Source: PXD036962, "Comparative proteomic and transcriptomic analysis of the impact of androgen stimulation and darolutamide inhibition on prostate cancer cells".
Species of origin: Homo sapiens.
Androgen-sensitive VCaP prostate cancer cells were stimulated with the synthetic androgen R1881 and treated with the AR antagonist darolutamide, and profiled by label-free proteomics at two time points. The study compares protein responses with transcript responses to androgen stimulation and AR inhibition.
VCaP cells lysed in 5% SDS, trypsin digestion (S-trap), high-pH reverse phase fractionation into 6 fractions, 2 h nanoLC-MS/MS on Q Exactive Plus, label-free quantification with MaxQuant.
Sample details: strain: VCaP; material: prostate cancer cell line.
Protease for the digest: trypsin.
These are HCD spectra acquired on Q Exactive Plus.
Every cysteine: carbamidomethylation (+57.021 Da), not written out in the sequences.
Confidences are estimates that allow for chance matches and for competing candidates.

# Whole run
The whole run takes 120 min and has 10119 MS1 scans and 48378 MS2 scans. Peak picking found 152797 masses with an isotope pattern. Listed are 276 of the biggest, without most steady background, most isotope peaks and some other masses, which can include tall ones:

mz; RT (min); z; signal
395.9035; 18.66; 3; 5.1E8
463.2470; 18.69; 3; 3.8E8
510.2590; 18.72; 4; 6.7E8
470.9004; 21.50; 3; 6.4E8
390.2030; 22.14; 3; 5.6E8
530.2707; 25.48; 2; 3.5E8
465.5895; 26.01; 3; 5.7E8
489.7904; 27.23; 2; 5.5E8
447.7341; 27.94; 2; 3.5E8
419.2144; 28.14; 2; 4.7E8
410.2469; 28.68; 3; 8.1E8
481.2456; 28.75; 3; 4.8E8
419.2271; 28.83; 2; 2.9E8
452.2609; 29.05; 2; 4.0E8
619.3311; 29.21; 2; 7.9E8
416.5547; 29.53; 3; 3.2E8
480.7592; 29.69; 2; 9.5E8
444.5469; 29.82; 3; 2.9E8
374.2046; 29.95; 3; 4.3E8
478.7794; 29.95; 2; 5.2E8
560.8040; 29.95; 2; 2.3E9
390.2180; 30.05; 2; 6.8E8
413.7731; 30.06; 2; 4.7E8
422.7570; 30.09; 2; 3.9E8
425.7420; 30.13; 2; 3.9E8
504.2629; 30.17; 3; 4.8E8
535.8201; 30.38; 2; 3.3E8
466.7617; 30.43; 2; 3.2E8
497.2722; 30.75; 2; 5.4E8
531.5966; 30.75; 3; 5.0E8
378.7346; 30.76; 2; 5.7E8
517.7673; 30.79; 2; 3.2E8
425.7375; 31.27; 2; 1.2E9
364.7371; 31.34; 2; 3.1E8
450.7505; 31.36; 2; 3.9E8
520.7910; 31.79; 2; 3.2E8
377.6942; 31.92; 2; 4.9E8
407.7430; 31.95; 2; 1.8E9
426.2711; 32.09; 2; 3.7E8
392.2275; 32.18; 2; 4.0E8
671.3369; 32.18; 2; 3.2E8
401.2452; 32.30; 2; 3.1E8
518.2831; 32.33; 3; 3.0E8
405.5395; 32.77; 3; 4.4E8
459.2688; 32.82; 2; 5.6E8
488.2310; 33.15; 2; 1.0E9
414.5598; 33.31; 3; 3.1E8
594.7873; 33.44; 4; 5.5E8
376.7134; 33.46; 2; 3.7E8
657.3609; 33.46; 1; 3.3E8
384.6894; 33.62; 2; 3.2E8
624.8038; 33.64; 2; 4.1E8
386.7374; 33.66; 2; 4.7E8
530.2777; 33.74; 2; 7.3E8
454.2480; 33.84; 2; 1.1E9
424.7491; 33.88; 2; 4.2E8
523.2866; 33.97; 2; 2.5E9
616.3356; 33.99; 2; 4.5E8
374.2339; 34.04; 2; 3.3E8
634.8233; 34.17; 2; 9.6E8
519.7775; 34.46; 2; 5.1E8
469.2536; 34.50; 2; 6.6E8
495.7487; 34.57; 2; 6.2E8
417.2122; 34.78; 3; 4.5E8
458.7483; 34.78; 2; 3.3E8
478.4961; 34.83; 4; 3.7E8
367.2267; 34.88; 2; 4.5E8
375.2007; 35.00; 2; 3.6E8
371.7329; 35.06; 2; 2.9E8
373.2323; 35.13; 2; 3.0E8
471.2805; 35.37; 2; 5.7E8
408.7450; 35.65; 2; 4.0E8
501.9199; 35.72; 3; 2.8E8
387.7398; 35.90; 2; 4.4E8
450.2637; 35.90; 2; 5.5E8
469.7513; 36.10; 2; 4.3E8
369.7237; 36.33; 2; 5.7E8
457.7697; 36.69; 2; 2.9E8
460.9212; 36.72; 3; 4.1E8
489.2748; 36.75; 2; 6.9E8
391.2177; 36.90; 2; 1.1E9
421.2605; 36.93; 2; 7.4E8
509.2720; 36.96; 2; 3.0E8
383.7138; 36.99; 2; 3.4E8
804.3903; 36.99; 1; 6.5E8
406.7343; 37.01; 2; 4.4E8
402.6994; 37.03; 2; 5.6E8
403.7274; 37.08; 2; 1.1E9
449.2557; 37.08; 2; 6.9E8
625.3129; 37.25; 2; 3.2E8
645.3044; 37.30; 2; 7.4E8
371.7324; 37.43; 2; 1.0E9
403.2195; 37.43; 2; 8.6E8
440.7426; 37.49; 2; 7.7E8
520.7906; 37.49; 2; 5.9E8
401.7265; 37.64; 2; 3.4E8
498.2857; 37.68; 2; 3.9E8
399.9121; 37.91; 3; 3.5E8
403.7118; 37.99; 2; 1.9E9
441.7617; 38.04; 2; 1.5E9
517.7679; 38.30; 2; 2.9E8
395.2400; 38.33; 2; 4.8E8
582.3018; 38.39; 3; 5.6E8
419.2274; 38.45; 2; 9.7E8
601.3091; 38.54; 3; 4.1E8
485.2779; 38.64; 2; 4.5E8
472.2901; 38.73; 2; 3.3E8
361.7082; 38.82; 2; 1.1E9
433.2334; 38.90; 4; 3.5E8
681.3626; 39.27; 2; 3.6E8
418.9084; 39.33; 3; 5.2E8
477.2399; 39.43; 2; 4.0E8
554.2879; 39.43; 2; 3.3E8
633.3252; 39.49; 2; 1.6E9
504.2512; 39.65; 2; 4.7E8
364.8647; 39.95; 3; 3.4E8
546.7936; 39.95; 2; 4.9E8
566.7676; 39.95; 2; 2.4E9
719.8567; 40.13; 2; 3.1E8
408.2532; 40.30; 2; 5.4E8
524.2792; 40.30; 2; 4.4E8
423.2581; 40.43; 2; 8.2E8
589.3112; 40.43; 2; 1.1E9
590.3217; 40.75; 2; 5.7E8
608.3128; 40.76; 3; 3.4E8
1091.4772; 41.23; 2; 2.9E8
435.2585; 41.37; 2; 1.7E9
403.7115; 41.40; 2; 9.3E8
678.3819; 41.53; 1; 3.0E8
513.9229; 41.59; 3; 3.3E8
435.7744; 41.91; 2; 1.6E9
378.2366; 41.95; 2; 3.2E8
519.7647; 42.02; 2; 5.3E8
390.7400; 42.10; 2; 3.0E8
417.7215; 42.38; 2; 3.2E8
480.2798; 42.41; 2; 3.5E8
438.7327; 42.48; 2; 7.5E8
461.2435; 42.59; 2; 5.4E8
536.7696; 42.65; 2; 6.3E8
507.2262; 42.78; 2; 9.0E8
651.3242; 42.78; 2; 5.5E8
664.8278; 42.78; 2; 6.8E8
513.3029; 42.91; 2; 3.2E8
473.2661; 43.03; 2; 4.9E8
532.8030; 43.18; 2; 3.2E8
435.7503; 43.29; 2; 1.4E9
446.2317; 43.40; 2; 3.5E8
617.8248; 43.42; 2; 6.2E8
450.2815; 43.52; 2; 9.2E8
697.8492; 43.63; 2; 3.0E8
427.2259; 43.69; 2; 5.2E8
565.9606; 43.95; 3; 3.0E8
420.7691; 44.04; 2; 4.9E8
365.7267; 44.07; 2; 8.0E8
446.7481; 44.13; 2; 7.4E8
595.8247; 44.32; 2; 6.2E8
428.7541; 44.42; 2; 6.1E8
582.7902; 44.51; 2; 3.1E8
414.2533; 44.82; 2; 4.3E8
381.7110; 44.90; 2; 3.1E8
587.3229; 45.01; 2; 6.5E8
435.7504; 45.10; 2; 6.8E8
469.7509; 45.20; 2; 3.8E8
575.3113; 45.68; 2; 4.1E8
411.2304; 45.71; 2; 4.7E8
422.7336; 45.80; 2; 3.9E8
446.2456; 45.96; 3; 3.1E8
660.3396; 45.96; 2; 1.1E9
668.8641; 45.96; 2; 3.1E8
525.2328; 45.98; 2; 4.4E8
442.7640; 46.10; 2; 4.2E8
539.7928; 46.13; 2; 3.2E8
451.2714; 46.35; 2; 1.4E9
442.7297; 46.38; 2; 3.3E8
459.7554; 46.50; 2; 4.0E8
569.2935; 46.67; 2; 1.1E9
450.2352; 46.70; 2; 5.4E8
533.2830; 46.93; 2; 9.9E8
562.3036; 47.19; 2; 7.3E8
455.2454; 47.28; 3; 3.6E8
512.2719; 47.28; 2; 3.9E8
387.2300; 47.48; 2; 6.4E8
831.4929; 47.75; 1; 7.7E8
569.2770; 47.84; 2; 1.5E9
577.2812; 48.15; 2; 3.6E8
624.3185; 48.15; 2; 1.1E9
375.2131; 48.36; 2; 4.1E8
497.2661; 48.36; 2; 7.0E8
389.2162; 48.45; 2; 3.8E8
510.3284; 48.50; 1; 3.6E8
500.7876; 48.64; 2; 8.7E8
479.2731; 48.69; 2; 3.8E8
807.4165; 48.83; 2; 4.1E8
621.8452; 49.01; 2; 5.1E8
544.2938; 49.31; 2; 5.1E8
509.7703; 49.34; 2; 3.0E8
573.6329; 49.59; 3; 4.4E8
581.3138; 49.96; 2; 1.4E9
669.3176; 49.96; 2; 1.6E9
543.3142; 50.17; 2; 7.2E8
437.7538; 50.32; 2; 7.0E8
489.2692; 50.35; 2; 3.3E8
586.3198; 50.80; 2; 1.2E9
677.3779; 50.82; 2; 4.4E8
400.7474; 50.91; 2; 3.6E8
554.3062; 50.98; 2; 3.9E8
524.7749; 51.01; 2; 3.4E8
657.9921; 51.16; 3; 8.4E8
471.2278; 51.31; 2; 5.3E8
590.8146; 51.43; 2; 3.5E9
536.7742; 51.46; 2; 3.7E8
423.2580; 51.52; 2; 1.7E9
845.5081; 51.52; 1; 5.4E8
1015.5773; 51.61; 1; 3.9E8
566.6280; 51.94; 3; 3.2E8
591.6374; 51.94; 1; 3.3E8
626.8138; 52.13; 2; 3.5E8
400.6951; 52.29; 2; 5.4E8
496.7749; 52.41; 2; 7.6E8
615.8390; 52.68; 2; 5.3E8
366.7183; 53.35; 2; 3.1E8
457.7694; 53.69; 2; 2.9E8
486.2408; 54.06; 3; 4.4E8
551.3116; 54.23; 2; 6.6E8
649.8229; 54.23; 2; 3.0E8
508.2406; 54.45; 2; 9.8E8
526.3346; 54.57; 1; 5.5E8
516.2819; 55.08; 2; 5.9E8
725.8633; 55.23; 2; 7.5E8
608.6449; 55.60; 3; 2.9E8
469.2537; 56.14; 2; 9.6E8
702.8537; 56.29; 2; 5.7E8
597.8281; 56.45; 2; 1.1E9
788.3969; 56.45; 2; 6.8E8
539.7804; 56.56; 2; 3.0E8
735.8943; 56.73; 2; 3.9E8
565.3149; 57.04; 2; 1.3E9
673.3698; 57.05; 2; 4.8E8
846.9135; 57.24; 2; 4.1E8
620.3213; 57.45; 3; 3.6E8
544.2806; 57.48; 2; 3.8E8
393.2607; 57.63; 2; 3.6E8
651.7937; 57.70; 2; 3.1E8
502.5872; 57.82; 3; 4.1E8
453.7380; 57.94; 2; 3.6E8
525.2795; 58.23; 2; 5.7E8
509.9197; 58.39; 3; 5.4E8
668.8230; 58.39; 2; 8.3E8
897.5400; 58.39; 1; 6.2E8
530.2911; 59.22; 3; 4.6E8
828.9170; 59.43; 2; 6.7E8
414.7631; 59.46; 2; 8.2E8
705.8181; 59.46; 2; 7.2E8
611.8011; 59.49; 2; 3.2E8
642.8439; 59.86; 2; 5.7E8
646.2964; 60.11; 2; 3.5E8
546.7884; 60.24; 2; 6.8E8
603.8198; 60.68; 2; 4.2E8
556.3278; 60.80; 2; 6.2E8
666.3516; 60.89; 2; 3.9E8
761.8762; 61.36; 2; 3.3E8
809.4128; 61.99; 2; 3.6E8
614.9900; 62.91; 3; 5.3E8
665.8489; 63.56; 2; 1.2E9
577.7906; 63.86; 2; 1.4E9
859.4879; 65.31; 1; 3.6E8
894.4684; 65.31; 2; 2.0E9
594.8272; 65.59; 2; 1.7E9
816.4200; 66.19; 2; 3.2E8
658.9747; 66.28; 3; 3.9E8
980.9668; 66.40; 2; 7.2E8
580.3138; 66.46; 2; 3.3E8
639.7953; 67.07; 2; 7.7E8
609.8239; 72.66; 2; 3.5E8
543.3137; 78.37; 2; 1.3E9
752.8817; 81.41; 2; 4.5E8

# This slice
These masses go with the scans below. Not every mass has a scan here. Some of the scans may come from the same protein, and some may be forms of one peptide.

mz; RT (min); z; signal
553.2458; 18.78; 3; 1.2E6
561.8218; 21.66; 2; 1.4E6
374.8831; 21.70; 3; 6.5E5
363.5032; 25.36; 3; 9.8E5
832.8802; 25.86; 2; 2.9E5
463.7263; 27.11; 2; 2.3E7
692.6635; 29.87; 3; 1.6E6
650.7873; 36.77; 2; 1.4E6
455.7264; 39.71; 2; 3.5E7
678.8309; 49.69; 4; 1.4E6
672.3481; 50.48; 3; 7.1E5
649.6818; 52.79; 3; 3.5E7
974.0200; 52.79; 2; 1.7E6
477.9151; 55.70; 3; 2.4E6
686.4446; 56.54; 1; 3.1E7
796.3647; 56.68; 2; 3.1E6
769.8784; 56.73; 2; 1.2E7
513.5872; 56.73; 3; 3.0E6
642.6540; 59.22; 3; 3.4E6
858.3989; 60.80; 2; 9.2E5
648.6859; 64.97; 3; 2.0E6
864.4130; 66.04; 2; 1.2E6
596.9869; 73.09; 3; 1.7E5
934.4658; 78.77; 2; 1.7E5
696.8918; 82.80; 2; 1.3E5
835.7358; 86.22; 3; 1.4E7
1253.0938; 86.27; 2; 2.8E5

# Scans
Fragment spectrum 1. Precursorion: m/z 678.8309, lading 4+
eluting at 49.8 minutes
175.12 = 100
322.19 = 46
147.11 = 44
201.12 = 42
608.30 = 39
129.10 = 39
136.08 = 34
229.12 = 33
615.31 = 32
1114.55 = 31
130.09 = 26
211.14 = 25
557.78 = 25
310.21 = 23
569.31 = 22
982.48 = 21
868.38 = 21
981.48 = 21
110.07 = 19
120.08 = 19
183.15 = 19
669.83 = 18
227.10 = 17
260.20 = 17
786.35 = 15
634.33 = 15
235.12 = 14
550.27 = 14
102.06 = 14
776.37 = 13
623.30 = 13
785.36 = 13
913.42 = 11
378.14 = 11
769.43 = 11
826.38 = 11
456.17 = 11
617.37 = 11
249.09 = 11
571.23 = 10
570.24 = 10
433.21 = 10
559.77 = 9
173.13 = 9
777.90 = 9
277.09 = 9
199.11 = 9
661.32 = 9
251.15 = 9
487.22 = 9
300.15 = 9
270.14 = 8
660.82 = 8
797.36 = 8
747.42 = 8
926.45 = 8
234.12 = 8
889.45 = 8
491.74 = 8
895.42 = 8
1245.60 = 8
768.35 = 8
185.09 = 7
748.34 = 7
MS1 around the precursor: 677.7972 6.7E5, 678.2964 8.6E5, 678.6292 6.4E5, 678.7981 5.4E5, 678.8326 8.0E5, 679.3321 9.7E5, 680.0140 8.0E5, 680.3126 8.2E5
Shortlist:
* SLHTNTNGNSEPLVMPEINDKENR selected as M+3 | probable, 85%
* anything else | unlikely, 15%
Explained peaks: 102.06 is E immonium | 110.07 is H immonium | 173.13 is a(2) | 175.12 is y(1) | 201.12 is b(2) | 310.21 is internal PLV | 557.78 is y(9)++ | 623.30 is y(10)++ | 661.32 is y(5) | 777.90 is y(13)++ | 1114.55 is y(9) | 1245.60 is y(10)

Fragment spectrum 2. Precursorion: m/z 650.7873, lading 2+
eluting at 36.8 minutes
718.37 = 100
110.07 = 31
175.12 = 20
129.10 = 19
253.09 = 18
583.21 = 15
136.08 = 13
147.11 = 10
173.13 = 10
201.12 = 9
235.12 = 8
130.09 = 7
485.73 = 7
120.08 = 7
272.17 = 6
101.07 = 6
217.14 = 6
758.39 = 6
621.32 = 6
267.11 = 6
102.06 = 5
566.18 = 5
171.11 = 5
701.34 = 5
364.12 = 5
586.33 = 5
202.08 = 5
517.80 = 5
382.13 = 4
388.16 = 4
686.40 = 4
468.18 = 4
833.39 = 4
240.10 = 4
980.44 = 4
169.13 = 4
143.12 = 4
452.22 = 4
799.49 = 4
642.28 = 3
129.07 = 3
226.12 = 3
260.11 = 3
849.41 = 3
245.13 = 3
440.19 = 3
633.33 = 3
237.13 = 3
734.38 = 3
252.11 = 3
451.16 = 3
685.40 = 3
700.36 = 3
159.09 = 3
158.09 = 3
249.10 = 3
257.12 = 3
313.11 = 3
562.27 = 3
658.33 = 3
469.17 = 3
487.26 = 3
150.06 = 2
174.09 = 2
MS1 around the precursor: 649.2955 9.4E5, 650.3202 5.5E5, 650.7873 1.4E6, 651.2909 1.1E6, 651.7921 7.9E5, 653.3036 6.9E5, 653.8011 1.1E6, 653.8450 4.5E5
Shortlist:
* NSEHDPPYWR | confident, 99%
Explained peaks: 102.06 is E immonium | 110.07 is H immonium | 136.08 is Y immonium | 158.09 is y(1)-NH3 | 159.09 is W immonium | 174.09 is a(2) | 175.12 is y(1) | 202.08 is b(2) | 249.10 is internal EH-H2O | 253.09 is internal HD | 267.11 is internal EH | 313.11 is b(3)-H2O | 364.12 is internal EHD-H2O | 382.13 is internal EHD | 440.19 is a(4) | 451.16 is b(4)-NH3 | 468.18 is b(4) | 485.73 is y(7)++ | 566.18 is b(5)-NH3 | 583.21 is b(5) | 621.32 is y(4) | 642.28 is precursor-NH3++ | 701.34 is y(5)-NH3 | 718.37 is y(5) | 833.39 is y(6)

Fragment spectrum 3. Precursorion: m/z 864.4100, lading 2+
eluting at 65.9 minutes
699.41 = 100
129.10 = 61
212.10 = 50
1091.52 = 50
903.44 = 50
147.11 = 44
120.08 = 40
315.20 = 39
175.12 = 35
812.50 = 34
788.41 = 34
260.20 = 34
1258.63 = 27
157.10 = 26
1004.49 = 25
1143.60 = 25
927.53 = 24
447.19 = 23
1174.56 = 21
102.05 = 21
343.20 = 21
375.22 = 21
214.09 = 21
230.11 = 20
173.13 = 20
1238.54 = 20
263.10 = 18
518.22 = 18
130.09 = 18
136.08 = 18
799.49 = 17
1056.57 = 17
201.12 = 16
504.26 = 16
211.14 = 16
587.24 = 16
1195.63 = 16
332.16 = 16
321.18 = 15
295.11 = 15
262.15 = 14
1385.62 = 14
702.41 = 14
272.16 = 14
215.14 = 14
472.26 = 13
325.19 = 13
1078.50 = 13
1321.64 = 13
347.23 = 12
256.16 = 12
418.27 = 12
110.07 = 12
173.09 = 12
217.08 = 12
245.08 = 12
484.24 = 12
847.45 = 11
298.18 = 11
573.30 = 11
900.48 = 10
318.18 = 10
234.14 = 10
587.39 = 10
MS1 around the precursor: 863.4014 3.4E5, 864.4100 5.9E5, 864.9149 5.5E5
Shortlist:
* ATGLFM(+15.99)STN(+0.98)GNLEDLK | confident, 98%
Explained peaks: 102.05 is E immonium | 120.08 is F immonium | 129.10 is y(1)-H2O | 130.09 is y(1)-NH3 | 147.11 is y(1) | 173.09 is b(2) | 212.10 is b(3)-H2O | 230.11 is b(3) | 260.20 is y(2) | 272.16 is internal TGL | 315.20 is a(4) | 318.18 is internal GLF | 325.19 is b(4)-H2O | 343.20 is b(4) | 375.22 is y(3) | 472.26 is b(5)-H2O | 504.26 is y(4) | 573.30 is b(6)-CH4SO | 788.41 is y(7) | 903.44 is y(8) | 1004.49 is y(9) | 1091.52 is y(10) | 1174.56 is y(11)-CH4SO | 1238.54 is y(11) | 1385.62 is y(12)

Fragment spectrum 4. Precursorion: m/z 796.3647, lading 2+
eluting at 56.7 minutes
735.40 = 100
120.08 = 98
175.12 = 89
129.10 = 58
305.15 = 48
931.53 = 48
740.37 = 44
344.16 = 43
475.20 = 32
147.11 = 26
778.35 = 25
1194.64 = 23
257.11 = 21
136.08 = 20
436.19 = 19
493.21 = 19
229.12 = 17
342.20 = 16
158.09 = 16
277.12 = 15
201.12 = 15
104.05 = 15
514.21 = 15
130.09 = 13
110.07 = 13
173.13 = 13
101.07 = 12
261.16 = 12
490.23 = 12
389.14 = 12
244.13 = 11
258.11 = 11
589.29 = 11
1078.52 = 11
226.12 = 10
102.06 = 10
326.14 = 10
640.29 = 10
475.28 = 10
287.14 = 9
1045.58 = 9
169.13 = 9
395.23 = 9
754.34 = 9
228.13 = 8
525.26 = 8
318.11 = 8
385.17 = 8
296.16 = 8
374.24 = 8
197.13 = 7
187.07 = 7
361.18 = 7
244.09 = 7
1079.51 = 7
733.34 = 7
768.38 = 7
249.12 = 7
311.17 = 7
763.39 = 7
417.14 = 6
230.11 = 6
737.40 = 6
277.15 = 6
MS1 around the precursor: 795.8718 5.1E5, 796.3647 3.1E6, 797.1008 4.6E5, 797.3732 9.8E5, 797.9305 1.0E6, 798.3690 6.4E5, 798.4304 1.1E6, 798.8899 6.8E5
Shortlist:
* (+27.99)-EVQEFYKDTYNK | likely, 75%
* anything else | unlikely, 25%
Explained peaks: 101.07 is Q immonium | 102.06 is E immonium | 120.08 is F immonium | 129.10 is y(1)-H2O | 130.09 is y(1)-NH3 | 136.08 is Y immonium | 147.11 is y(1) | 229.12 is a(2) | 244.13 is y(2)-NH3 | 257.11 is b(2) | 261.16 is y(2) | 385.17 is b(3) | 514.21 is b(4) | 525.26 is y(4) | 640.29 is y(5) | 1078.52 is y(8)

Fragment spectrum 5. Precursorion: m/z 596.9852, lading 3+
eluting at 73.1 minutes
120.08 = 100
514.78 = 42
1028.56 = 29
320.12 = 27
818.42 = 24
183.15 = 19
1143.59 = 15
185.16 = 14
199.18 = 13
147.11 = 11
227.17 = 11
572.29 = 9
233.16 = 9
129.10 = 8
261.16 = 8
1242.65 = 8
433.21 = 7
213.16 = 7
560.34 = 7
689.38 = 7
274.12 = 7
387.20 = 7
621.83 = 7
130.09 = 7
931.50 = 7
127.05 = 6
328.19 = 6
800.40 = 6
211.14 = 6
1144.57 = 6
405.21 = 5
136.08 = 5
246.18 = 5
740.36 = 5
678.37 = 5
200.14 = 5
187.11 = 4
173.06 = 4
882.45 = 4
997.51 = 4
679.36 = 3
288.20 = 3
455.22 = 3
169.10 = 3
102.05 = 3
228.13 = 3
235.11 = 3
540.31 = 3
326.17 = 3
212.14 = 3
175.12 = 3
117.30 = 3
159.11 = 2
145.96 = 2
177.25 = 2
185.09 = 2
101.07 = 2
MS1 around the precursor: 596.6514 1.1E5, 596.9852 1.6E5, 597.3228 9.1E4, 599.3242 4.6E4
Shortlist:
* GDFLIVDPIEEGEKVK selected as M+1 | confident, 99%
Explained peaks: 102.05 is E immonium | 120.08 is F immonium | 129.10 is y(1)-H2O | 130.09 is y(1)-NH3 | 147.11 is y(1) | 173.06 is b(2) | 183.15 is internal PI-CO | 185.16 is internal IV-CO | 199.18 is internal LI-CO | 211.14 is internal PI | 213.16 is internal IV | 227.17 is internal LI | 233.16 is internal FL-CO | 246.18 is y(2) | 261.16 is internal FL | 320.12 is b(3) | 326.17 is internal DPI | 328.19 is internal IVD | 405.21 is a(4) | 433.21 is b(4) | 514.78 is y(9)++ | 560.34 is y(5) | 572.29 is y(10)++ | 621.83 is y(11)++ | 678.37 is y(12)++ | 689.38 is y(6) | 800.40 is y(7)-H2O | 818.42 is y(7) | 931.50 is y(8) | 1028.56 is y(9) | 1143.59 is y(10) | 1242.65 is y(11)

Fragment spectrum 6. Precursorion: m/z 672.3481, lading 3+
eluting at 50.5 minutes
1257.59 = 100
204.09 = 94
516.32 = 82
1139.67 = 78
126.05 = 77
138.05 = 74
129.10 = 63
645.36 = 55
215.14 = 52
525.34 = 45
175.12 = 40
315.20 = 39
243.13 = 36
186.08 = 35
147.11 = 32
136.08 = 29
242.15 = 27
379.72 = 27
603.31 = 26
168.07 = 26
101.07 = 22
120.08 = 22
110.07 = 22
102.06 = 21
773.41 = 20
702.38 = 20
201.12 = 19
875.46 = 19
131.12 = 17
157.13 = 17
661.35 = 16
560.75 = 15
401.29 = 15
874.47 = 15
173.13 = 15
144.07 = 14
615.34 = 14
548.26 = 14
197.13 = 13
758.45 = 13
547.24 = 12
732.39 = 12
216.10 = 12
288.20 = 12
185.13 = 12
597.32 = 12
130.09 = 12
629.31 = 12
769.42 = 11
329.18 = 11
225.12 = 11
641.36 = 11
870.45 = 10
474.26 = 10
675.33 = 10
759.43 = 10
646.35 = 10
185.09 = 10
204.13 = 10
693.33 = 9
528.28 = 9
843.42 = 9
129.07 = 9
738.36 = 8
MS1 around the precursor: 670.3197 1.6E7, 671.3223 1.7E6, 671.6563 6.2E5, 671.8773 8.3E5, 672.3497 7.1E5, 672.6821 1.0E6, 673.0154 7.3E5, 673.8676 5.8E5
Shortlist: not identified

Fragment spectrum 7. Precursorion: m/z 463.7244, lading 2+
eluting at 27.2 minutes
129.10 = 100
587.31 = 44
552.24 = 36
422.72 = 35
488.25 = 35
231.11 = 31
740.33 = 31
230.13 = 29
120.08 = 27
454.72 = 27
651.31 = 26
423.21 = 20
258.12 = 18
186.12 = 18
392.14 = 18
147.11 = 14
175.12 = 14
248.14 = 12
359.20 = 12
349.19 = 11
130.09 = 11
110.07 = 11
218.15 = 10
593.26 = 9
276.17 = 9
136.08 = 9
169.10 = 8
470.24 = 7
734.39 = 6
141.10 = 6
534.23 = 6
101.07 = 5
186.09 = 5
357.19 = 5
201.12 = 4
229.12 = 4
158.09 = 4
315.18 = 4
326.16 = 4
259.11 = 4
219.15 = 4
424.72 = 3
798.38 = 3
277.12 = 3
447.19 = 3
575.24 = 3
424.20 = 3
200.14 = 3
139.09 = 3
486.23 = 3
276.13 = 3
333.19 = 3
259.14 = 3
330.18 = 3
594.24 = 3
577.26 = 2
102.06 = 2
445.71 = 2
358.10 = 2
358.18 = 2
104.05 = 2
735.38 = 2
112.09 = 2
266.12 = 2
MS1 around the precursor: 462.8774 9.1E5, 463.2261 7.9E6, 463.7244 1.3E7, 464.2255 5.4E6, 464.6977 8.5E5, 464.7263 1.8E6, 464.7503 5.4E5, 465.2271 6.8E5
Shortlist:
* QFVEM(+15.99)TR | confident, 99%
Explained peaks: 101.07 is a(1) | 102.06 is E immonium | 104.05 is M immonium | 112.09 is R-NH3 immonium | 120.08 is F immonium | 158.09 is y(1)-NH3 | 175.12 is y(1) | 248.14 is a(2) | 258.12 is b(2)-H2O | 259.11 is b(2)-NH3 | 259.14 is y(2)-NH3 | 276.13 is b(2) | 276.17 is y(2) | 326.16 is y(5)++ | 357.19 is b(3)-H2O | 358.18 is b(3)-NH3 | 359.20 is y(3)-CH4SO | 454.72 is precursor-H2O++ | 486.23 is b(4)-H2O | 488.25 is y(4)-CH4SO | 534.23 is y(4)-H2O | 552.24 is y(4) | 587.31 is y(5)-CH4SO | 651.31 is y(5) | 734.39 is y(6)-CH4SO | 798.38 is y(6)

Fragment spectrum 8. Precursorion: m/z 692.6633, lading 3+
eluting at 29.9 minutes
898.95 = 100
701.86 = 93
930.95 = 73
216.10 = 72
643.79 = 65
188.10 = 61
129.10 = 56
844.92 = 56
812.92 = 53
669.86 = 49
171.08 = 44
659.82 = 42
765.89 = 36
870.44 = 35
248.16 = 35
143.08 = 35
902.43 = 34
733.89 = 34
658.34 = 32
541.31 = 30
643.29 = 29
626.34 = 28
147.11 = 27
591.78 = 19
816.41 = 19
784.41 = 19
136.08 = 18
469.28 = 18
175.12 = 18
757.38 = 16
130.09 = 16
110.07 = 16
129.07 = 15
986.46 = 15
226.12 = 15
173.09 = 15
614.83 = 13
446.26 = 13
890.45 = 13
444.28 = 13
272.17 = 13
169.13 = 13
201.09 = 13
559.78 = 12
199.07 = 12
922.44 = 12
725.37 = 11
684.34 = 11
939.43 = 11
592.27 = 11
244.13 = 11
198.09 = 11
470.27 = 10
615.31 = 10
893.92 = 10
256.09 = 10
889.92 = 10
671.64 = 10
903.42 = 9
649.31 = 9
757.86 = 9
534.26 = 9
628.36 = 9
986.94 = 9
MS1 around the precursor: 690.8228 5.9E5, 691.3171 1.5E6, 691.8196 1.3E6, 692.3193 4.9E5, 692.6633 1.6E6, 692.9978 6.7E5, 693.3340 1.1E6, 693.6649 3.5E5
Shortlist:
* NTGN(+0.98)GTQSSM(+15.99)GSPLTRPTPR | confident, 99%
Explained peaks: 175.12 is y(1) | 188.10 is a(2) | 198.09 is b(2)-H2O | 199.07 is b(2)-NH3 | 216.10 is b(2) | 256.09 is b(3)-NH3 | 272.17 is y(2) | 469.28 is y(8)++ | 470.27 is y(4) | 541.31 is y(10)++ | 614.83 is y(11)++ | 626.34 is y(12)-CH4SO++ | 658.34 is y(12)++ | 669.86 is y(13)-CH4SO++ | 701.86 is y(13)++ | 733.89 is y(14)-CH4SO++ | 757.38 is y(14)-NH3++ | 765.89 is y(14)++ | 784.41 is y(15)-CH4SO++ | 812.92 is y(16)-CH4SO++ | 816.41 is y(15)++ | 844.92 is y(16)++ | 870.44 is y(17)-CH4SO++ | 898.95 is y(18)-CH4SO++ | 902.43 is y(17)++ | 930.95 is y(18)++

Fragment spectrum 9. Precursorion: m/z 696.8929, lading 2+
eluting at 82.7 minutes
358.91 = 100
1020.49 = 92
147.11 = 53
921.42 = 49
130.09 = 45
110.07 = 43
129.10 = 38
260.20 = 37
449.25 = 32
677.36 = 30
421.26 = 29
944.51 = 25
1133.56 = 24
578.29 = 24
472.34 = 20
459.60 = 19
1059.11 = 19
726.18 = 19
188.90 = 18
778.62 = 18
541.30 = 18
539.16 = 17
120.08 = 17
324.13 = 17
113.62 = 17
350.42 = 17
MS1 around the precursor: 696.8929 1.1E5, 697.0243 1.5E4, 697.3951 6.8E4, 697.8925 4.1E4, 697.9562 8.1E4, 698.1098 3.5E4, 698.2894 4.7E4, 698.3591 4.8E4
Shortlist:
* (+27.99)-LLGHEVEDVIIK | probable, 85%
* anything else | unlikely, 15%
Explained peaks: 110.07 is H immonium | 129.10 is y(1)-H2O | 130.09 is y(1)-NH3 | 147.11 is y(1) | 260.20 is y(2) | 324.13 is internal GHE | 421.26 is a(4) | 449.25 is b(4) | 472.34 is y(4) | 541.30 is y(9)++ | 578.29 is b(5) | 677.36 is b(6) | 921.42 is b(8) | 944.51 is y(8) | 1020.49 is b(9) | 1133.56 is b(10)

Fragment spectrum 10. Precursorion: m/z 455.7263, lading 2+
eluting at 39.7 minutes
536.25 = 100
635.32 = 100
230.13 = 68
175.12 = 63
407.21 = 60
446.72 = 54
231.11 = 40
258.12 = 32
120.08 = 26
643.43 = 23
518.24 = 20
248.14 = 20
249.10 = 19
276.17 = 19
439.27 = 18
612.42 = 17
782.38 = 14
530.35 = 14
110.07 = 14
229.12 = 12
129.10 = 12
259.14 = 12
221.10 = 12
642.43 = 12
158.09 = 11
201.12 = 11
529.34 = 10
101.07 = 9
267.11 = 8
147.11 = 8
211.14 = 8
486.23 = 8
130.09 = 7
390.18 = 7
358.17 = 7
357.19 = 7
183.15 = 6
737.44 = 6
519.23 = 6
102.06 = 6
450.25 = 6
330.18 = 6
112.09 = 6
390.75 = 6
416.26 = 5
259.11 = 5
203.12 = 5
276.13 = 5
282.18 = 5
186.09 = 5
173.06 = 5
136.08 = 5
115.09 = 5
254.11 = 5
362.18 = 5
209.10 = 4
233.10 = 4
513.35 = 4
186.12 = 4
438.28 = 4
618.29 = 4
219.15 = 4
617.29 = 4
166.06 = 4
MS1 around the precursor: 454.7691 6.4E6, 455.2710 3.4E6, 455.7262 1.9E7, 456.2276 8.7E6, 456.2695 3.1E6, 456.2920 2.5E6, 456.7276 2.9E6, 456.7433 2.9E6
Compared with scan 7, this peptide measures about 16.00 Da lighter. Shared peaks include that scan's b(2), y(1) and y(2). Shifted by that mass: that scan's y(4) to 536.25, y(5) to 635.32, y(6) to 782.38.
Shortlist:
* QFVEMTR | confident, 99%
Explained peaks: 101.07 is a(1) | 102.06 is E immonium | 112.09 is R-NH3 immonium | 120.08 is F immonium | 158.09 is y(1)-NH3 | 175.12 is y(1) | 201.12 is internal VE-CO | 229.12 is internal VE | 233.10 is internal MT | 248.14 is a(2) | 258.12 is b(2)-H2O | 259.11 is b(2)-NH3 | 259.14 is y(2)-NH3 | 276.13 is b(2) | 276.17 is y(2) | 357.19 is b(3)-H2O | 358.17 is b(3)-NH3 | 390.18 is y(3)-NH3 | 407.21 is y(3) | 446.72 is precursor-H2O++ | 486.23 is b(4)-H2O | 518.24 is y(4)-H2O | 536.25 is y(4) | 618.29 is y(5)-NH3 | 635.32 is y(5) | 782.38 is y(6)

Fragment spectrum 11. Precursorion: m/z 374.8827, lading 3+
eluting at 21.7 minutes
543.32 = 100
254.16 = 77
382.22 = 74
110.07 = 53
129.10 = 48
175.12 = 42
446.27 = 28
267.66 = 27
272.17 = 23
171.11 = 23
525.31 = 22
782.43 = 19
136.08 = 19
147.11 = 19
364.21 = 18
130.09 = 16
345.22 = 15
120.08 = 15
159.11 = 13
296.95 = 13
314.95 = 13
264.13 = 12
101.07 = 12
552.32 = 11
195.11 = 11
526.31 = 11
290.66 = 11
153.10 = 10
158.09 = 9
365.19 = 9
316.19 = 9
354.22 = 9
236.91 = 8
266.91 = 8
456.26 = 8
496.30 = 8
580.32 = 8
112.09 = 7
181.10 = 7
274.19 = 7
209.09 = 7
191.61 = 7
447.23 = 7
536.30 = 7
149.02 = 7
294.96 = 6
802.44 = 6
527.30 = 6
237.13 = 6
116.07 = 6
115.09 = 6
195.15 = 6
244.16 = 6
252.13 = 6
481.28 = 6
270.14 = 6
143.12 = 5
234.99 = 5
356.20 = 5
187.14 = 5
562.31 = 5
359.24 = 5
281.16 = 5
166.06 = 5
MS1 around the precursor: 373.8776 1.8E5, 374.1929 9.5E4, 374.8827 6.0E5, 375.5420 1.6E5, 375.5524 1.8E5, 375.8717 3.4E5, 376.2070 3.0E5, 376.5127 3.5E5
Shortlist:
* RPQPTPTAVR | confident, 99%
Explained peaks: 101.07 is Q immonium | 112.09 is R-NH3 immonium | 143.12 is internal AV-CO | 158.09 is y(1)-NH3 | 171.11 is internal AV | 175.12 is y(1) | 191.61 is b(3)++ | 237.13 is b(2)-NH3 | 252.13 is internal PTA-H2O | 254.16 is b(2) | 270.14 is internal PTA | 272.17 is y(5)++ | 274.19 is y(2) | 290.66 is b(5)++ | 345.22 is y(3) | 354.22 is a(3) | 364.21 is b(3)-H2O | 365.19 is b(3)-NH3 | 382.22 is b(3) | 446.27 is y(4) | 525.31 is y(5)-H2O | 543.32 is y(5) | 562.31 is b(5)-H2O | 580.32 is b(5)

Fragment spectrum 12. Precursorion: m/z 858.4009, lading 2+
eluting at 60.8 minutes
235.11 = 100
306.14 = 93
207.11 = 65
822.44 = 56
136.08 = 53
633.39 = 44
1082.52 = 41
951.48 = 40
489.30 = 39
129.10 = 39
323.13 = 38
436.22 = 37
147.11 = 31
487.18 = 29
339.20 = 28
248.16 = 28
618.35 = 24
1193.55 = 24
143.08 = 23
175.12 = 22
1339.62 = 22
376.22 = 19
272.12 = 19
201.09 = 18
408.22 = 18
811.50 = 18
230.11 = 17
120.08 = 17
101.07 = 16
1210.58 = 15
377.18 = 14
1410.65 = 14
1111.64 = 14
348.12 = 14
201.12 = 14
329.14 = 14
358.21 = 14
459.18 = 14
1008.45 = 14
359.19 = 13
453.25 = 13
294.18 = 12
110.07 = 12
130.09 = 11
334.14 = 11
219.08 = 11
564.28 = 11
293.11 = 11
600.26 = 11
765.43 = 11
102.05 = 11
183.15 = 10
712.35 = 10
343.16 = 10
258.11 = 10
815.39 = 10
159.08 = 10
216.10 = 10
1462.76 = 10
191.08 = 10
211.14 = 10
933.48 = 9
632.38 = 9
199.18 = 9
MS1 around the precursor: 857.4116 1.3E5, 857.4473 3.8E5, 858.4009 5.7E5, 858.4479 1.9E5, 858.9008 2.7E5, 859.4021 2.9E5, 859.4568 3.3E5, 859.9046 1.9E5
Shortlist:
* AYAAEQMEGFELQTK | confident, 99%
Explained peaks: 101.07 is Q immonium | 102.05 is E immonium | 120.08 is F immonium | 129.10 is y(1)-H2O | 130.09 is y(1)-NH3 | 136.08 is Y immonium | 143.08 is internal AA | 147.11 is y(1) | 201.09 is internal AE | 207.11 is a(2) | 230.11 is internal QT | 235.11 is b(2) | 248.16 is y(2) | 258.11 is internal EQ | 272.12 is internal AAE | 306.14 is b(3) | 329.14 is internal AEQ | 334.14 is internal EGF | 358.21 is y(3)-H2O | 359.19 is y(3)-NH3 | 376.22 is y(3) | 377.18 is b(4) | 489.30 is y(4) | 618.35 is y(5) | 822.44 is y(7) | 951.48 is y(8) | 1082.52 is y(9) | 1193.55 is y(10)-NH3 | 1210.58 is y(10) | 1339.62 is y(11) | 1410.65 is y(12)

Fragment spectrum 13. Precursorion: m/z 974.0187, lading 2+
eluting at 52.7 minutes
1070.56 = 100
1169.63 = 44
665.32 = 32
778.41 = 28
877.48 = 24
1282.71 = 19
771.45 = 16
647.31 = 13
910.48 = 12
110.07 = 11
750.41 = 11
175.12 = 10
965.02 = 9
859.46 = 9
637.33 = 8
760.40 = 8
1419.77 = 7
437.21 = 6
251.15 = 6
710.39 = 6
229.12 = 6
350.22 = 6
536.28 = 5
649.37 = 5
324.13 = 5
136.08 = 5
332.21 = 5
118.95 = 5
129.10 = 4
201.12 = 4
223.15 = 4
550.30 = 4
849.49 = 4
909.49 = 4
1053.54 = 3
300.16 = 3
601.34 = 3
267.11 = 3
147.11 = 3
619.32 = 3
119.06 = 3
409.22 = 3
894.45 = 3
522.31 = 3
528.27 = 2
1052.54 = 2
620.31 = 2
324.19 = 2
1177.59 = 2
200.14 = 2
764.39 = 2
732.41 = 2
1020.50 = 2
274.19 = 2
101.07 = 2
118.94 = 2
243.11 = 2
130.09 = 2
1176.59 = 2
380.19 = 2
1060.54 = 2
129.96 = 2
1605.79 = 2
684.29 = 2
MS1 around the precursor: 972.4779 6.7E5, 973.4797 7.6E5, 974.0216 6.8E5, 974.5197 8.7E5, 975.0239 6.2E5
Shortlist:
* EVLGEHIVPSDQQQIVR | confident, 99%
Explained peaks: 101.07 is Q immonium | 110.07 is H immonium | 175.12 is y(1) | 201.12 is a(2) | 223.15 is internal HI-CO | 229.12 is b(2) | 251.15 is internal HI | 267.11 is internal EH | 274.19 is y(2) | 300.16 is internal LGE | 324.13 is internal GEH | 324.19 is b(3)-H2O | 350.22 is internal HIV | 380.19 is internal EHI | 437.21 is internal LGEH | 528.27 is b(5) | 637.33 is a(6) | 647.31 is b(6)-H2O | 665.32 is b(6) | 684.29 is internal PSDQQQ | 710.39 is y(12)++ | 750.41 is a(7) | 760.40 is b(7)-H2O | 771.45 is y(6) | 778.41 is b(7) | 849.49 is a(8) | 859.46 is b(8)-H2O | 877.48 is b(8) | 909.49 is y(16)++ | 965.02 is precursor-H2O++ | 1052.54 is y(9)-H2O | 1053.54 is y(9)-NH3 | 1070.56 is y(9) | 1169.63 is y(10) | 1176.59 is b(11) | 1177.59 is b(11) iso1 | 1282.71 is y(11) | 1419.77 is y(12)

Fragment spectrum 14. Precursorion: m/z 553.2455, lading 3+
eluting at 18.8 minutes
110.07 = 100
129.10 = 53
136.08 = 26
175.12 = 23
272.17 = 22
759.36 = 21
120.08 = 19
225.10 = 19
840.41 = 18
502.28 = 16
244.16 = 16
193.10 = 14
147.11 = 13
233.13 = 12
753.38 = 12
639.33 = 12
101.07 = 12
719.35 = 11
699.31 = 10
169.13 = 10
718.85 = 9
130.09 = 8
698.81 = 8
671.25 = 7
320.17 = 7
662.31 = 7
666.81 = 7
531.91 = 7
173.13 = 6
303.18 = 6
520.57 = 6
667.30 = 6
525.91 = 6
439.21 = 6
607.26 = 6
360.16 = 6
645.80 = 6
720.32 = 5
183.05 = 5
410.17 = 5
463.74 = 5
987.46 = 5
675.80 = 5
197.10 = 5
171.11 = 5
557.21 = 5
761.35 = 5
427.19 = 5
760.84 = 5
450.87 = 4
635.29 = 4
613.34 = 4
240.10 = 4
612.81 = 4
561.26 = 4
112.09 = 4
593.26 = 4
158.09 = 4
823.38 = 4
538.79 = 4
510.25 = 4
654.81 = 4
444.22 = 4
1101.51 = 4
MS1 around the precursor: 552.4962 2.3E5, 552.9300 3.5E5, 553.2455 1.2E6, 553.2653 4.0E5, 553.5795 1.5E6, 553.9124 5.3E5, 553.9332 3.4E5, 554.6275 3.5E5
Shortlist:
* HSANM(+15.99)NFSNHNNVR | confident, 99%
Explained peaks: 110.07 is H immonium | 112.09 is R-NH3 immonium | 120.08 is F immonium | 158.09 is y(1)-NH3 | 175.12 is y(1) | 197.10 is a(2) | 225.10 is b(2) | 320.17 is y(5)++ | 410.17 is b(4) | 502.28 is y(4) | 531.91 is precursor-CH4SO+++ | 557.21 is b(5) | 607.26 is b(6)-CH4SO | 639.33 is y(5) | 671.25 is b(6) | 753.38 is y(6) | 760.84 is y(13)++ | 823.38 is y(7)-NH3 | 840.41 is y(7) | 987.46 is y(8) | 1101.51 is y(9)

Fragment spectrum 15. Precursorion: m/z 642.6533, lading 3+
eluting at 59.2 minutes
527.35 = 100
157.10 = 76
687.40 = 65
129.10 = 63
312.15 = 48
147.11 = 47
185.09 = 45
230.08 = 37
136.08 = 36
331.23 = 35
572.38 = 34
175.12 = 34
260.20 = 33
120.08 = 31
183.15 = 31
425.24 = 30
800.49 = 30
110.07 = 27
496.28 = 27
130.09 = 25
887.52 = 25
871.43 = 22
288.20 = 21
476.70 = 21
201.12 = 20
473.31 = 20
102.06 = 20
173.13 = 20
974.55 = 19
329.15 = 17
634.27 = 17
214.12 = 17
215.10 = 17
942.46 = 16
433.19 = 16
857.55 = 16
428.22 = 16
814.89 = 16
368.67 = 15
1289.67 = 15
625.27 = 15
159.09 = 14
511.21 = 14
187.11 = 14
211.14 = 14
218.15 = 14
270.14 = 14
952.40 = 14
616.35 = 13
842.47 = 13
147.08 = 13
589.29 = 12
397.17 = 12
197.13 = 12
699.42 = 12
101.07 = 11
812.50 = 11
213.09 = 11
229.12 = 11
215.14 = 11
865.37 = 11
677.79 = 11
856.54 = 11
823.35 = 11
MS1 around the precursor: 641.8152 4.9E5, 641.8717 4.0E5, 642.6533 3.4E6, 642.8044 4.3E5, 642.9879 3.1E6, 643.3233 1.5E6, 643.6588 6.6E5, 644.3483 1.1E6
Shortlist:
* SPLDSHGEESSLDVNVLK | confident, 99%
Explained peaks: 102.06 is E immonium | 110.07 is H immonium | 129.10 is y(1)-H2O | 130.09 is y(1)-NH3 | 147.11 is y(1) | 157.10 is a(2) | 185.09 is b(2) | 260.20 is y(2) | 329.15 is internal DVN | 428.22 is internal DVNV | 473.31 is y(4) | 476.70 is b(9)++ | 572.38 is y(5) | 677.79 is b(13)++ | 687.40 is y(6) | 800.49 is y(7) | 814.89 is y(15)++ | 823.35 is b(8) | 871.43 is y(16)++ | 887.52 is y(8) | 952.40 is b(9) | 974.55 is y(9) | 1289.67 is y(12)

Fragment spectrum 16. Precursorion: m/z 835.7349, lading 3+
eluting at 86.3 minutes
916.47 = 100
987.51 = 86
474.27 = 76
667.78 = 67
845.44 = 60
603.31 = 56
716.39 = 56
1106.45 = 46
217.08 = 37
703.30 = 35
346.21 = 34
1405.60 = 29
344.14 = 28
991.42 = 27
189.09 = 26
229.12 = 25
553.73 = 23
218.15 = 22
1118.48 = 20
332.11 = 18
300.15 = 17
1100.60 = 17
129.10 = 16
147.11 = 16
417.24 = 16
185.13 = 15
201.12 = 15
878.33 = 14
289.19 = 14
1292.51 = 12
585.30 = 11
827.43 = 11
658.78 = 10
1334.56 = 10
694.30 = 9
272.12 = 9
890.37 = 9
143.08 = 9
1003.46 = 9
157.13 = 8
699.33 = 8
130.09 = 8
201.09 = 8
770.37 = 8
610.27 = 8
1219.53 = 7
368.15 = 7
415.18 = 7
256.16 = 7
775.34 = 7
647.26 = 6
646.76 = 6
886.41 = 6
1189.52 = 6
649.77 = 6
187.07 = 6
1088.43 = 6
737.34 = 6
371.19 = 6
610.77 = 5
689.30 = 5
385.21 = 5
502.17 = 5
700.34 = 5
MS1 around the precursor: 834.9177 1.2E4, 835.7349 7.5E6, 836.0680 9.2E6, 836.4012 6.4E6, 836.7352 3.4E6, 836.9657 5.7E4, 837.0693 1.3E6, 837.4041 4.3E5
Shortlist:
* SEDSTKDDIDLDALAAEIEGAGAAK | confident, 99%
Explained peaks: 129.10 is y(1)-H2O | 130.09 is y(1)-NH3 | 143.08 is internal AA | 147.11 is y(1) | 157.13 is internal AL-CO | 185.13 is internal AL | 187.07 is internal DA | 189.09 is a(2) | 201.09 is internal AE | 201.12 is y(2)-NH3 | 217.08 is b(2) | 218.15 is y(2) | 229.12 is internal DI | 256.16 is internal ALA | 272.12 is internal AAE | 289.19 is y(3) | 300.15 is internal LDA | 332.11 is b(3) | 344.14 is internal DDI | 346.21 is y(4) | 371.19 is internal DALA | 385.21 is internal LAAE | 415.18 is internal DLDA | 417.24 is y(5) | 474.27 is y(6) | 502.17 is b(5)-H2O | 553.73 is b(10)++ | 585.30 is y(7)-H2O | 603.31 is y(7) | 610.27 is b(11)++ | 658.78 is b(12)-H2O++ | 667.78 is b(12)++ | 694.30 is b(13)-H2O++ | 703.30 is b(13)++ | 716.39 is y(8) | 827.43 is y(9)-H2O | 845.44 is y(9) | 878.33 is b(8) | 916.47 is y(10) | 987.51 is y(11) | 991.42 is b(9) | 1088.43 is b(10)-H2O | 1106.45 is b(10) | 1219.53 is b(11) | 1334.56 is b(12) | 1405.60 is b(13)

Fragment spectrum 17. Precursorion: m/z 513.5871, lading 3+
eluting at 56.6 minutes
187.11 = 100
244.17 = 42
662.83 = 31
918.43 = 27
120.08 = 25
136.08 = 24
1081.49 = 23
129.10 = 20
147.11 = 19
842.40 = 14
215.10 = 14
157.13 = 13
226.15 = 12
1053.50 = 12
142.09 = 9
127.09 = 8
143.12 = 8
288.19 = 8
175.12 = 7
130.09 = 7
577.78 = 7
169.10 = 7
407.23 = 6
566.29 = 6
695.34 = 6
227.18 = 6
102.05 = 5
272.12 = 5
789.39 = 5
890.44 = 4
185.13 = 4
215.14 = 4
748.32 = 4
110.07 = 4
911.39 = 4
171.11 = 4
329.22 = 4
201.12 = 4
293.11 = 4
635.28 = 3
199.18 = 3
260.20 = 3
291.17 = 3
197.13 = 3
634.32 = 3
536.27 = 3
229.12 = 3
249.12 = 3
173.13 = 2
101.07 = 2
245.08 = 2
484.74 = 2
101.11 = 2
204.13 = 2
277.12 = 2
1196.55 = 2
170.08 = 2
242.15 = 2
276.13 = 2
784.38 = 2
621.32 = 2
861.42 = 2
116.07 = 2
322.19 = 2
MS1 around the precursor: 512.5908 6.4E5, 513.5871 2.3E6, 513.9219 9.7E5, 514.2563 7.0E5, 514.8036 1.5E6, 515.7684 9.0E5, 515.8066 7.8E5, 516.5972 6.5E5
Shortlist:
* DVGLADRFEEYPK | confident, 99%
Explained peaks: 101.11 is K immonium | 102.05 is E immonium | 120.08 is F immonium | 129.10 is y(1)-H2O | 130.09 is y(1)-NH3 | 136.08 is Y immonium | 143.12 is internal GL-CO | 147.11 is y(1) | 157.13 is internal LA-CO | 171.11 is internal GL | 185.13 is internal LA | 187.11 is a(2) | 215.10 is b(2) | 226.15 is y(2)-H2O | 242.15 is internal GLA | 244.17 is y(2) | 249.12 is internal FE-CO | 272.12 is b(3) | 277.12 is internal FE | 293.11 is internal EY | 407.23 is y(3) | 484.74 is y(7)++ | 536.27 is y(4) | 577.78 is y(9)++ | 634.32 is y(10)++ | 662.83 is y(11)++

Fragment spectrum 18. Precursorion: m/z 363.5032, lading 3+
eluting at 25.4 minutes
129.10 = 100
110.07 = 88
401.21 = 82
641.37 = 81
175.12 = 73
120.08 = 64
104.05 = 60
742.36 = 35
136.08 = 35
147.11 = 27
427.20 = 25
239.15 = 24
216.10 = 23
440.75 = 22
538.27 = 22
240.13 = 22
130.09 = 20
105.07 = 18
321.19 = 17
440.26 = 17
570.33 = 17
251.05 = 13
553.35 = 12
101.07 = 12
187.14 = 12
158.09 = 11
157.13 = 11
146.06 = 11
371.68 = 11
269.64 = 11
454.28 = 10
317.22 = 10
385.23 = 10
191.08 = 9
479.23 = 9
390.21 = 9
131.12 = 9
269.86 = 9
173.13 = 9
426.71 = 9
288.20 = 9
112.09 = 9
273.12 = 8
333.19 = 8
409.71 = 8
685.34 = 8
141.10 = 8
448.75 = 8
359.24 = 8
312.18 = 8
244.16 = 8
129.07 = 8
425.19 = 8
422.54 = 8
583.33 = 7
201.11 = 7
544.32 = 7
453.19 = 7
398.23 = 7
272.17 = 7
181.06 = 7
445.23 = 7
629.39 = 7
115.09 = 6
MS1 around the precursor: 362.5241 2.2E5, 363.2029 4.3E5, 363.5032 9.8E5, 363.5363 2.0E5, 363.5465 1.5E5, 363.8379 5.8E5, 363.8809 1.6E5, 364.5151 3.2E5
Shortlist:
* MSQGFHPER | confident, 99%
Explained peaks: 101.07 is Q immonium | 104.05 is M immonium | 110.07 is H immonium | 112.09 is R-NH3 immonium | 120.08 is F immonium | 158.09 is y(1)-NH3 | 175.12 is y(1) | 191.08 is a(2) | 201.11 is y(3)++ | 216.10 is internal SQ | 269.64 is y(4)++ | 273.12 is internal SQG | 371.68 is y(6)++ | 401.21 is y(3) | 426.71 is y(7)-H2O++ | 427.20 is y(7)-NH3++ | 479.23 is y(8)++ | 538.27 is y(4) | 685.34 is y(5) | 742.36 is y(6)

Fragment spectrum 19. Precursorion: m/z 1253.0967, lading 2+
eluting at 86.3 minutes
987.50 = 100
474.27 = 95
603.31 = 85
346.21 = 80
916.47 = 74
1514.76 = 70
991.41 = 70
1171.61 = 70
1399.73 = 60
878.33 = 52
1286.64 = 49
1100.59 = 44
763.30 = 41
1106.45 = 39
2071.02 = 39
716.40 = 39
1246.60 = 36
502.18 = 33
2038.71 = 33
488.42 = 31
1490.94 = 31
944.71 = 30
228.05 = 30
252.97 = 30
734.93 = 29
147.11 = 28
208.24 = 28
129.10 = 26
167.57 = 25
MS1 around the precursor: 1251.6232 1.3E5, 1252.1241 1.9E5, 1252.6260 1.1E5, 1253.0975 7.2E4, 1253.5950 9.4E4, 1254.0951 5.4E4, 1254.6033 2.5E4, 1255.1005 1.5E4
The same neutral mass as scan 16, in a different charge state and at about the same time. Shared peaks include that scan's b(10), y(1), y(4), y(6), y(7), y(8), y(10) and y(11).
Shortlist:
* SEDSTKDDIDLDALAAEIEGAGAAK | confident, 99%
Explained peaks: 129.10 is y(1)-H2O | 147.11 is y(1) | 346.21 is y(4) | 474.27 is y(6) | 502.18 is b(5)-H2O | 603.31 is y(7) | 716.40 is y(8) | 763.30 is b(7) | 878.33 is b(8) | 916.47 is y(10) | 987.50 is y(11) | 991.41 is b(9) | 1100.59 is y(12) | 1106.45 is b(10) | 1171.61 is y(13) | 1286.64 is y(14) | 1399.73 is y(15) | 1514.76 is y(16)

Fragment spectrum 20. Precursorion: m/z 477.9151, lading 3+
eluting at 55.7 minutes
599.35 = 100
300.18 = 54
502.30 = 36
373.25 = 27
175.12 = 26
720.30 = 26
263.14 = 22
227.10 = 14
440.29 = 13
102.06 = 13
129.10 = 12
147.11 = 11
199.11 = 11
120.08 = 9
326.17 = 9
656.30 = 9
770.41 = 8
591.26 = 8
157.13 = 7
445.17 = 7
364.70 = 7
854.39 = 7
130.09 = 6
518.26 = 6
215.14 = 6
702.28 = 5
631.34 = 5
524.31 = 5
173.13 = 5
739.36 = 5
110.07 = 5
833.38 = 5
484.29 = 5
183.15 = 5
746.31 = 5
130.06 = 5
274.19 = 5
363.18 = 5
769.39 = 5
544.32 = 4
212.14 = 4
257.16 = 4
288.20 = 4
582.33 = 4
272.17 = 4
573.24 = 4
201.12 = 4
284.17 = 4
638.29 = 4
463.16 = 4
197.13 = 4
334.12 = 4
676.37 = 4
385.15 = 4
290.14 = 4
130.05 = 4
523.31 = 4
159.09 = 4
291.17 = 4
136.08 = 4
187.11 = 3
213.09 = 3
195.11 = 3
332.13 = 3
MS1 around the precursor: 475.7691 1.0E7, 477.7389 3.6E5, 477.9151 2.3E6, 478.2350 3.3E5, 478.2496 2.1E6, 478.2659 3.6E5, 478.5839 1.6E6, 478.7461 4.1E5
Shortlist:
* KM(+15.99)WEELPEVVR | confident, 99%
Explained peaks: 102.06 is E immonium | 159.09 is W immonium | 175.12 is y(1) | 199.11 is internal PE-CO | 212.14 is b(2)-CH4SO | 227.10 is internal PE | 257.16 is y(2)-NH3 | 274.19 is y(2) | 291.17 is y(5)-H2O++ | 300.18 is y(5)++ | 326.17 is internal PEV | 334.12 is internal M(+15.99)W | 373.25 is y(3) | 445.17 is internal WEE | 463.16 is internal M(+15.99)WE | 484.29 is y(4)-H2O | 502.30 is y(4) | 582.33 is y(5)-NH3 | 591.26 is b(4) | 599.35 is y(5) | 702.28 is b(5)-H2O | 720.30 is b(5) | 769.39 is b(6)-CH4SO | 833.38 is b(6)

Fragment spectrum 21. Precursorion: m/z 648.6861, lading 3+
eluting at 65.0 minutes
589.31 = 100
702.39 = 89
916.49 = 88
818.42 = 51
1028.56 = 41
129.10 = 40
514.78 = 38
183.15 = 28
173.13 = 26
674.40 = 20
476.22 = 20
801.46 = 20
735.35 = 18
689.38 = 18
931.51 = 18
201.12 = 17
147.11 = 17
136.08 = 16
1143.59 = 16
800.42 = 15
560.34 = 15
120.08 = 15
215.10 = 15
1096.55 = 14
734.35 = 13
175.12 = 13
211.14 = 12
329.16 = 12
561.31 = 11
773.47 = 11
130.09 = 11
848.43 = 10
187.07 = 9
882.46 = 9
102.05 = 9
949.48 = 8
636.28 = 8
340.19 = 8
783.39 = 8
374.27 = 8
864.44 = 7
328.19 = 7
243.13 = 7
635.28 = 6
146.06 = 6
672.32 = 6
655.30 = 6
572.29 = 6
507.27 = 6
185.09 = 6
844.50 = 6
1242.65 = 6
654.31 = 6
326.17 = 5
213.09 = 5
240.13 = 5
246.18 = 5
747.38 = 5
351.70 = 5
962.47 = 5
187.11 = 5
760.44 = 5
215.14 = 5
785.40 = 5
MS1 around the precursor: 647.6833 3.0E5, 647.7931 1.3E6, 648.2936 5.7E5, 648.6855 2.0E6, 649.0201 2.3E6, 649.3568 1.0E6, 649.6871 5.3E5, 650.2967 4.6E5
Shortlist:
* RGDFLIVDPIEEGEKVK | confident, 99%
Explained peaks: 102.05 is E immonium | 120.08 is F immonium | 129.10 is y(1)-H2O | 130.09 is y(1)-NH3 | 147.11 is y(1) | 183.15 is internal PI-CO | 185.09 is internal DP-CO | 187.07 is internal EG | 187.11 is internal VD-CO | 211.14 is internal PI | 213.09 is internal DP | 215.10 is internal VD | 215.14 is internal IE-CO | 243.13 is internal IE | 246.18 is y(2) | 326.17 is internal DPI | 328.19 is internal IVD | 329.16 is b(3) | 340.19 is internal PIE | 351.70 is b(6)++ | 374.27 is y(3) | 476.22 is b(4) | 507.27 is b(9)++ | 514.78 is y(9)++ | 560.34 is y(5) | 561.31 is a(5) | 572.29 is y(10)++ | 589.31 is b(5) | 655.30 is internal PIEEGE | 674.40 is a(6) | 689.38 is y(6) | 702.39 is b(6) | 773.47 is a(7) | 800.42 is y(7)-H2O | 801.46 is b(7) | 818.42 is y(7) | 916.49 is b(8) | 931.51 is y(8) | 1028.56 is y(9) | 1143.59 is y(10) | 1242.65 is y(11)

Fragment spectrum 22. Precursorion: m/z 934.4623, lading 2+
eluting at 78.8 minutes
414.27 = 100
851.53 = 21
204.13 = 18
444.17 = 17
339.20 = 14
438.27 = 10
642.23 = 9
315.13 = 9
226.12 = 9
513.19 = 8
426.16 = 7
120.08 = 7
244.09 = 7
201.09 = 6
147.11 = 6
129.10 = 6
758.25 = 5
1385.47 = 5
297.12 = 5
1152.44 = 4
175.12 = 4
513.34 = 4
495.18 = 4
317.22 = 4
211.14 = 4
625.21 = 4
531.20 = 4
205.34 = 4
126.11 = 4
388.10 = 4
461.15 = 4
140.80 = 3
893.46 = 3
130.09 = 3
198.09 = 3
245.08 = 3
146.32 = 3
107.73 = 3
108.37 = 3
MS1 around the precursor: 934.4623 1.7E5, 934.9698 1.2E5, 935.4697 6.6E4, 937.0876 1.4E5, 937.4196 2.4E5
Shortlist:
* (+27.99)-ATNESEDEIPQLVPIGK | probable, 85%
* anything else | unlikely, 15%
Explained peaks: 129.10 is y(1)-H2O | 130.09 is y(1)-NH3 | 147.11 is y(1) | 201.09 is b(2) | 204.13 is y(2) | 211.14 is internal IP | 226.12 is internal PQ | 244.09 is internal NE | 245.08 is internal ED | 297.12 is b(3)-H2O | 315.13 is b(3) | 317.22 is y(3) | 339.20 is internal IPQ | 414.27 is y(4) | 426.16 is b(4)-H2O | 438.27 is internal PQLV | 444.17 is b(4) | 461.15 is internal ESED | 513.19 is b(5)-H2O | 513.34 is y(5) | 531.20 is b(5) | 642.23 is b(6)-H2O | 758.25 is b(7)-NH3 | 851.53 is y(8)

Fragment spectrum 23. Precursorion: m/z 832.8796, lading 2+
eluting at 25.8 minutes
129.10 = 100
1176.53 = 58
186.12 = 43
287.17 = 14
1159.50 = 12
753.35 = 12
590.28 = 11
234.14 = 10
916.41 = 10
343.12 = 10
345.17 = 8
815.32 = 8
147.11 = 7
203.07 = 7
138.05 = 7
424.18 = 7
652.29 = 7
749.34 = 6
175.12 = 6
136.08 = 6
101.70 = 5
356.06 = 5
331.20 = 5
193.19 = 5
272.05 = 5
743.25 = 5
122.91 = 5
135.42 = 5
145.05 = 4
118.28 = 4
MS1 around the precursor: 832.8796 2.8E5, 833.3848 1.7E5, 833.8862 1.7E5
Shortlist:
* SDTGKPYYYNNQSK | confident, 99%
Explained peaks: 129.10 is y(1)-H2O | 136.08 is Y immonium | 147.11 is y(1) | 186.12 is internal GK | 203.07 is b(2) | 234.14 is y(2) | 287.17 is internal TGK | 343.12 is b(4)-H2O | 345.17 is y(3)-NH3 | 424.18 is internal PYY | 590.28 is y(5) | 749.34 is b(7) | 753.35 is y(6) | 916.41 is y(7) | 1159.50 is y(9)-NH3 | 1176.53 is y(9)

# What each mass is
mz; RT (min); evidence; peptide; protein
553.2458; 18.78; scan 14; HSANM(+15.99)NFSNHNNVR; ERBIN
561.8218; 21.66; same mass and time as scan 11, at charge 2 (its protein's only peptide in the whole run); RPQPTPTAVR; KCTD15 (rests on one peptide)
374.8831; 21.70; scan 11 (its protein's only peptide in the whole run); RPQPTPTAVR; KCTD15 (rests on one peptide)
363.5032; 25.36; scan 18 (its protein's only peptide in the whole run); MSQGFHPER; EIF4G3 (rests on one peptide)
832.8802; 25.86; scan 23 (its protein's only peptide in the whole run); SDTGKPYYYNNQSK; PRPF40B (rests on one peptide)
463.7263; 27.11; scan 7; QFVEM(+15.99)TR; ARCN1
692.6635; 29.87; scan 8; NTGN(+0.98)GTQSSM(+15.99)GSPLTRPTPR; CLASP2
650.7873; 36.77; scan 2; NSEHDPPYWR; MOGS
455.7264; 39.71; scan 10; QFVEMTR; ARCN1
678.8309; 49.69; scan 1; SLHTNTNGNSEPLVMPEINDKENR selected as M+3; CRYBG1
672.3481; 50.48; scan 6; unlabelled; -
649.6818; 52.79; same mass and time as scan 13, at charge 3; EVLGEHIVPSDQQQIVR; EIF1AD
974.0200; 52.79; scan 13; EVLGEHIVPSDQQQIVR; EIF1AD
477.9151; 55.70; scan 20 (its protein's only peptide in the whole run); KM(+15.99)WEELPEVVR; BDH1 (rests on one peptide)
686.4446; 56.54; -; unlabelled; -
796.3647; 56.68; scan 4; (+27.99)-EVQEFYKDTYNK (uncertain); CD9, if the peptide is right
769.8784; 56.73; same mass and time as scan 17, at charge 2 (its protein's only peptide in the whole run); DVGLADRFEEYPK; METTL14 (rests on one peptide)
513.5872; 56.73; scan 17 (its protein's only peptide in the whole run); DVGLADRFEEYPK; METTL14 (rests on one peptide)
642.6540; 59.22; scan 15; SPLDSHGEESSLDVNVLK; GCC1
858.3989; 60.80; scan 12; AYAAEQMEGFELQTK; GCC1
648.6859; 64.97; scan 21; RGDFLIVDPIEEGEKVK; EIF1AD
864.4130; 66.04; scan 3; ATGLFM(+15.99)STN(+0.98)GNLEDLK; CRYBG1
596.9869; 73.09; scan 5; GDFLIVDPIEEGEKVK selected as M+1; EIF1AD
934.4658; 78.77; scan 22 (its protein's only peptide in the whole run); (+27.99)-ATNESEDEIPQLVPIGK; RSL1D1 (rests on one peptide)
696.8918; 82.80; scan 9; (+27.99)-LLGHEVEDVIIK; UPF1
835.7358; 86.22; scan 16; SEDSTKDDIDLDALAAEIEGAGAAK; EIF5B
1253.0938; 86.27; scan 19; SEDSTKDDIDLDALAAEIEGAGAAK; EIF5B

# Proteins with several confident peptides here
- Scans 1 and 3: 2 peptides of Beta/gamma crystallin domain-containing protein 1 (CRYBG1, Q9Y4K1). These scans cover residues 1202-1225 and 2004-2019 of its 2131 residues.
- Scans 5, 13 and 21: 3 peptides of Probable RNA-binding protein EIF1AD (EIF1AD, Q8N9N8). These scans cover residues 13-29 and 65-81 of its 165 residues.
- Scans 12 and 15: 2 peptides of GRIP and coiled-coil domain-containing protein 1 (GCC1, Q96CN9). These scans cover residues 279-293 and 416-433 of its 775 residues.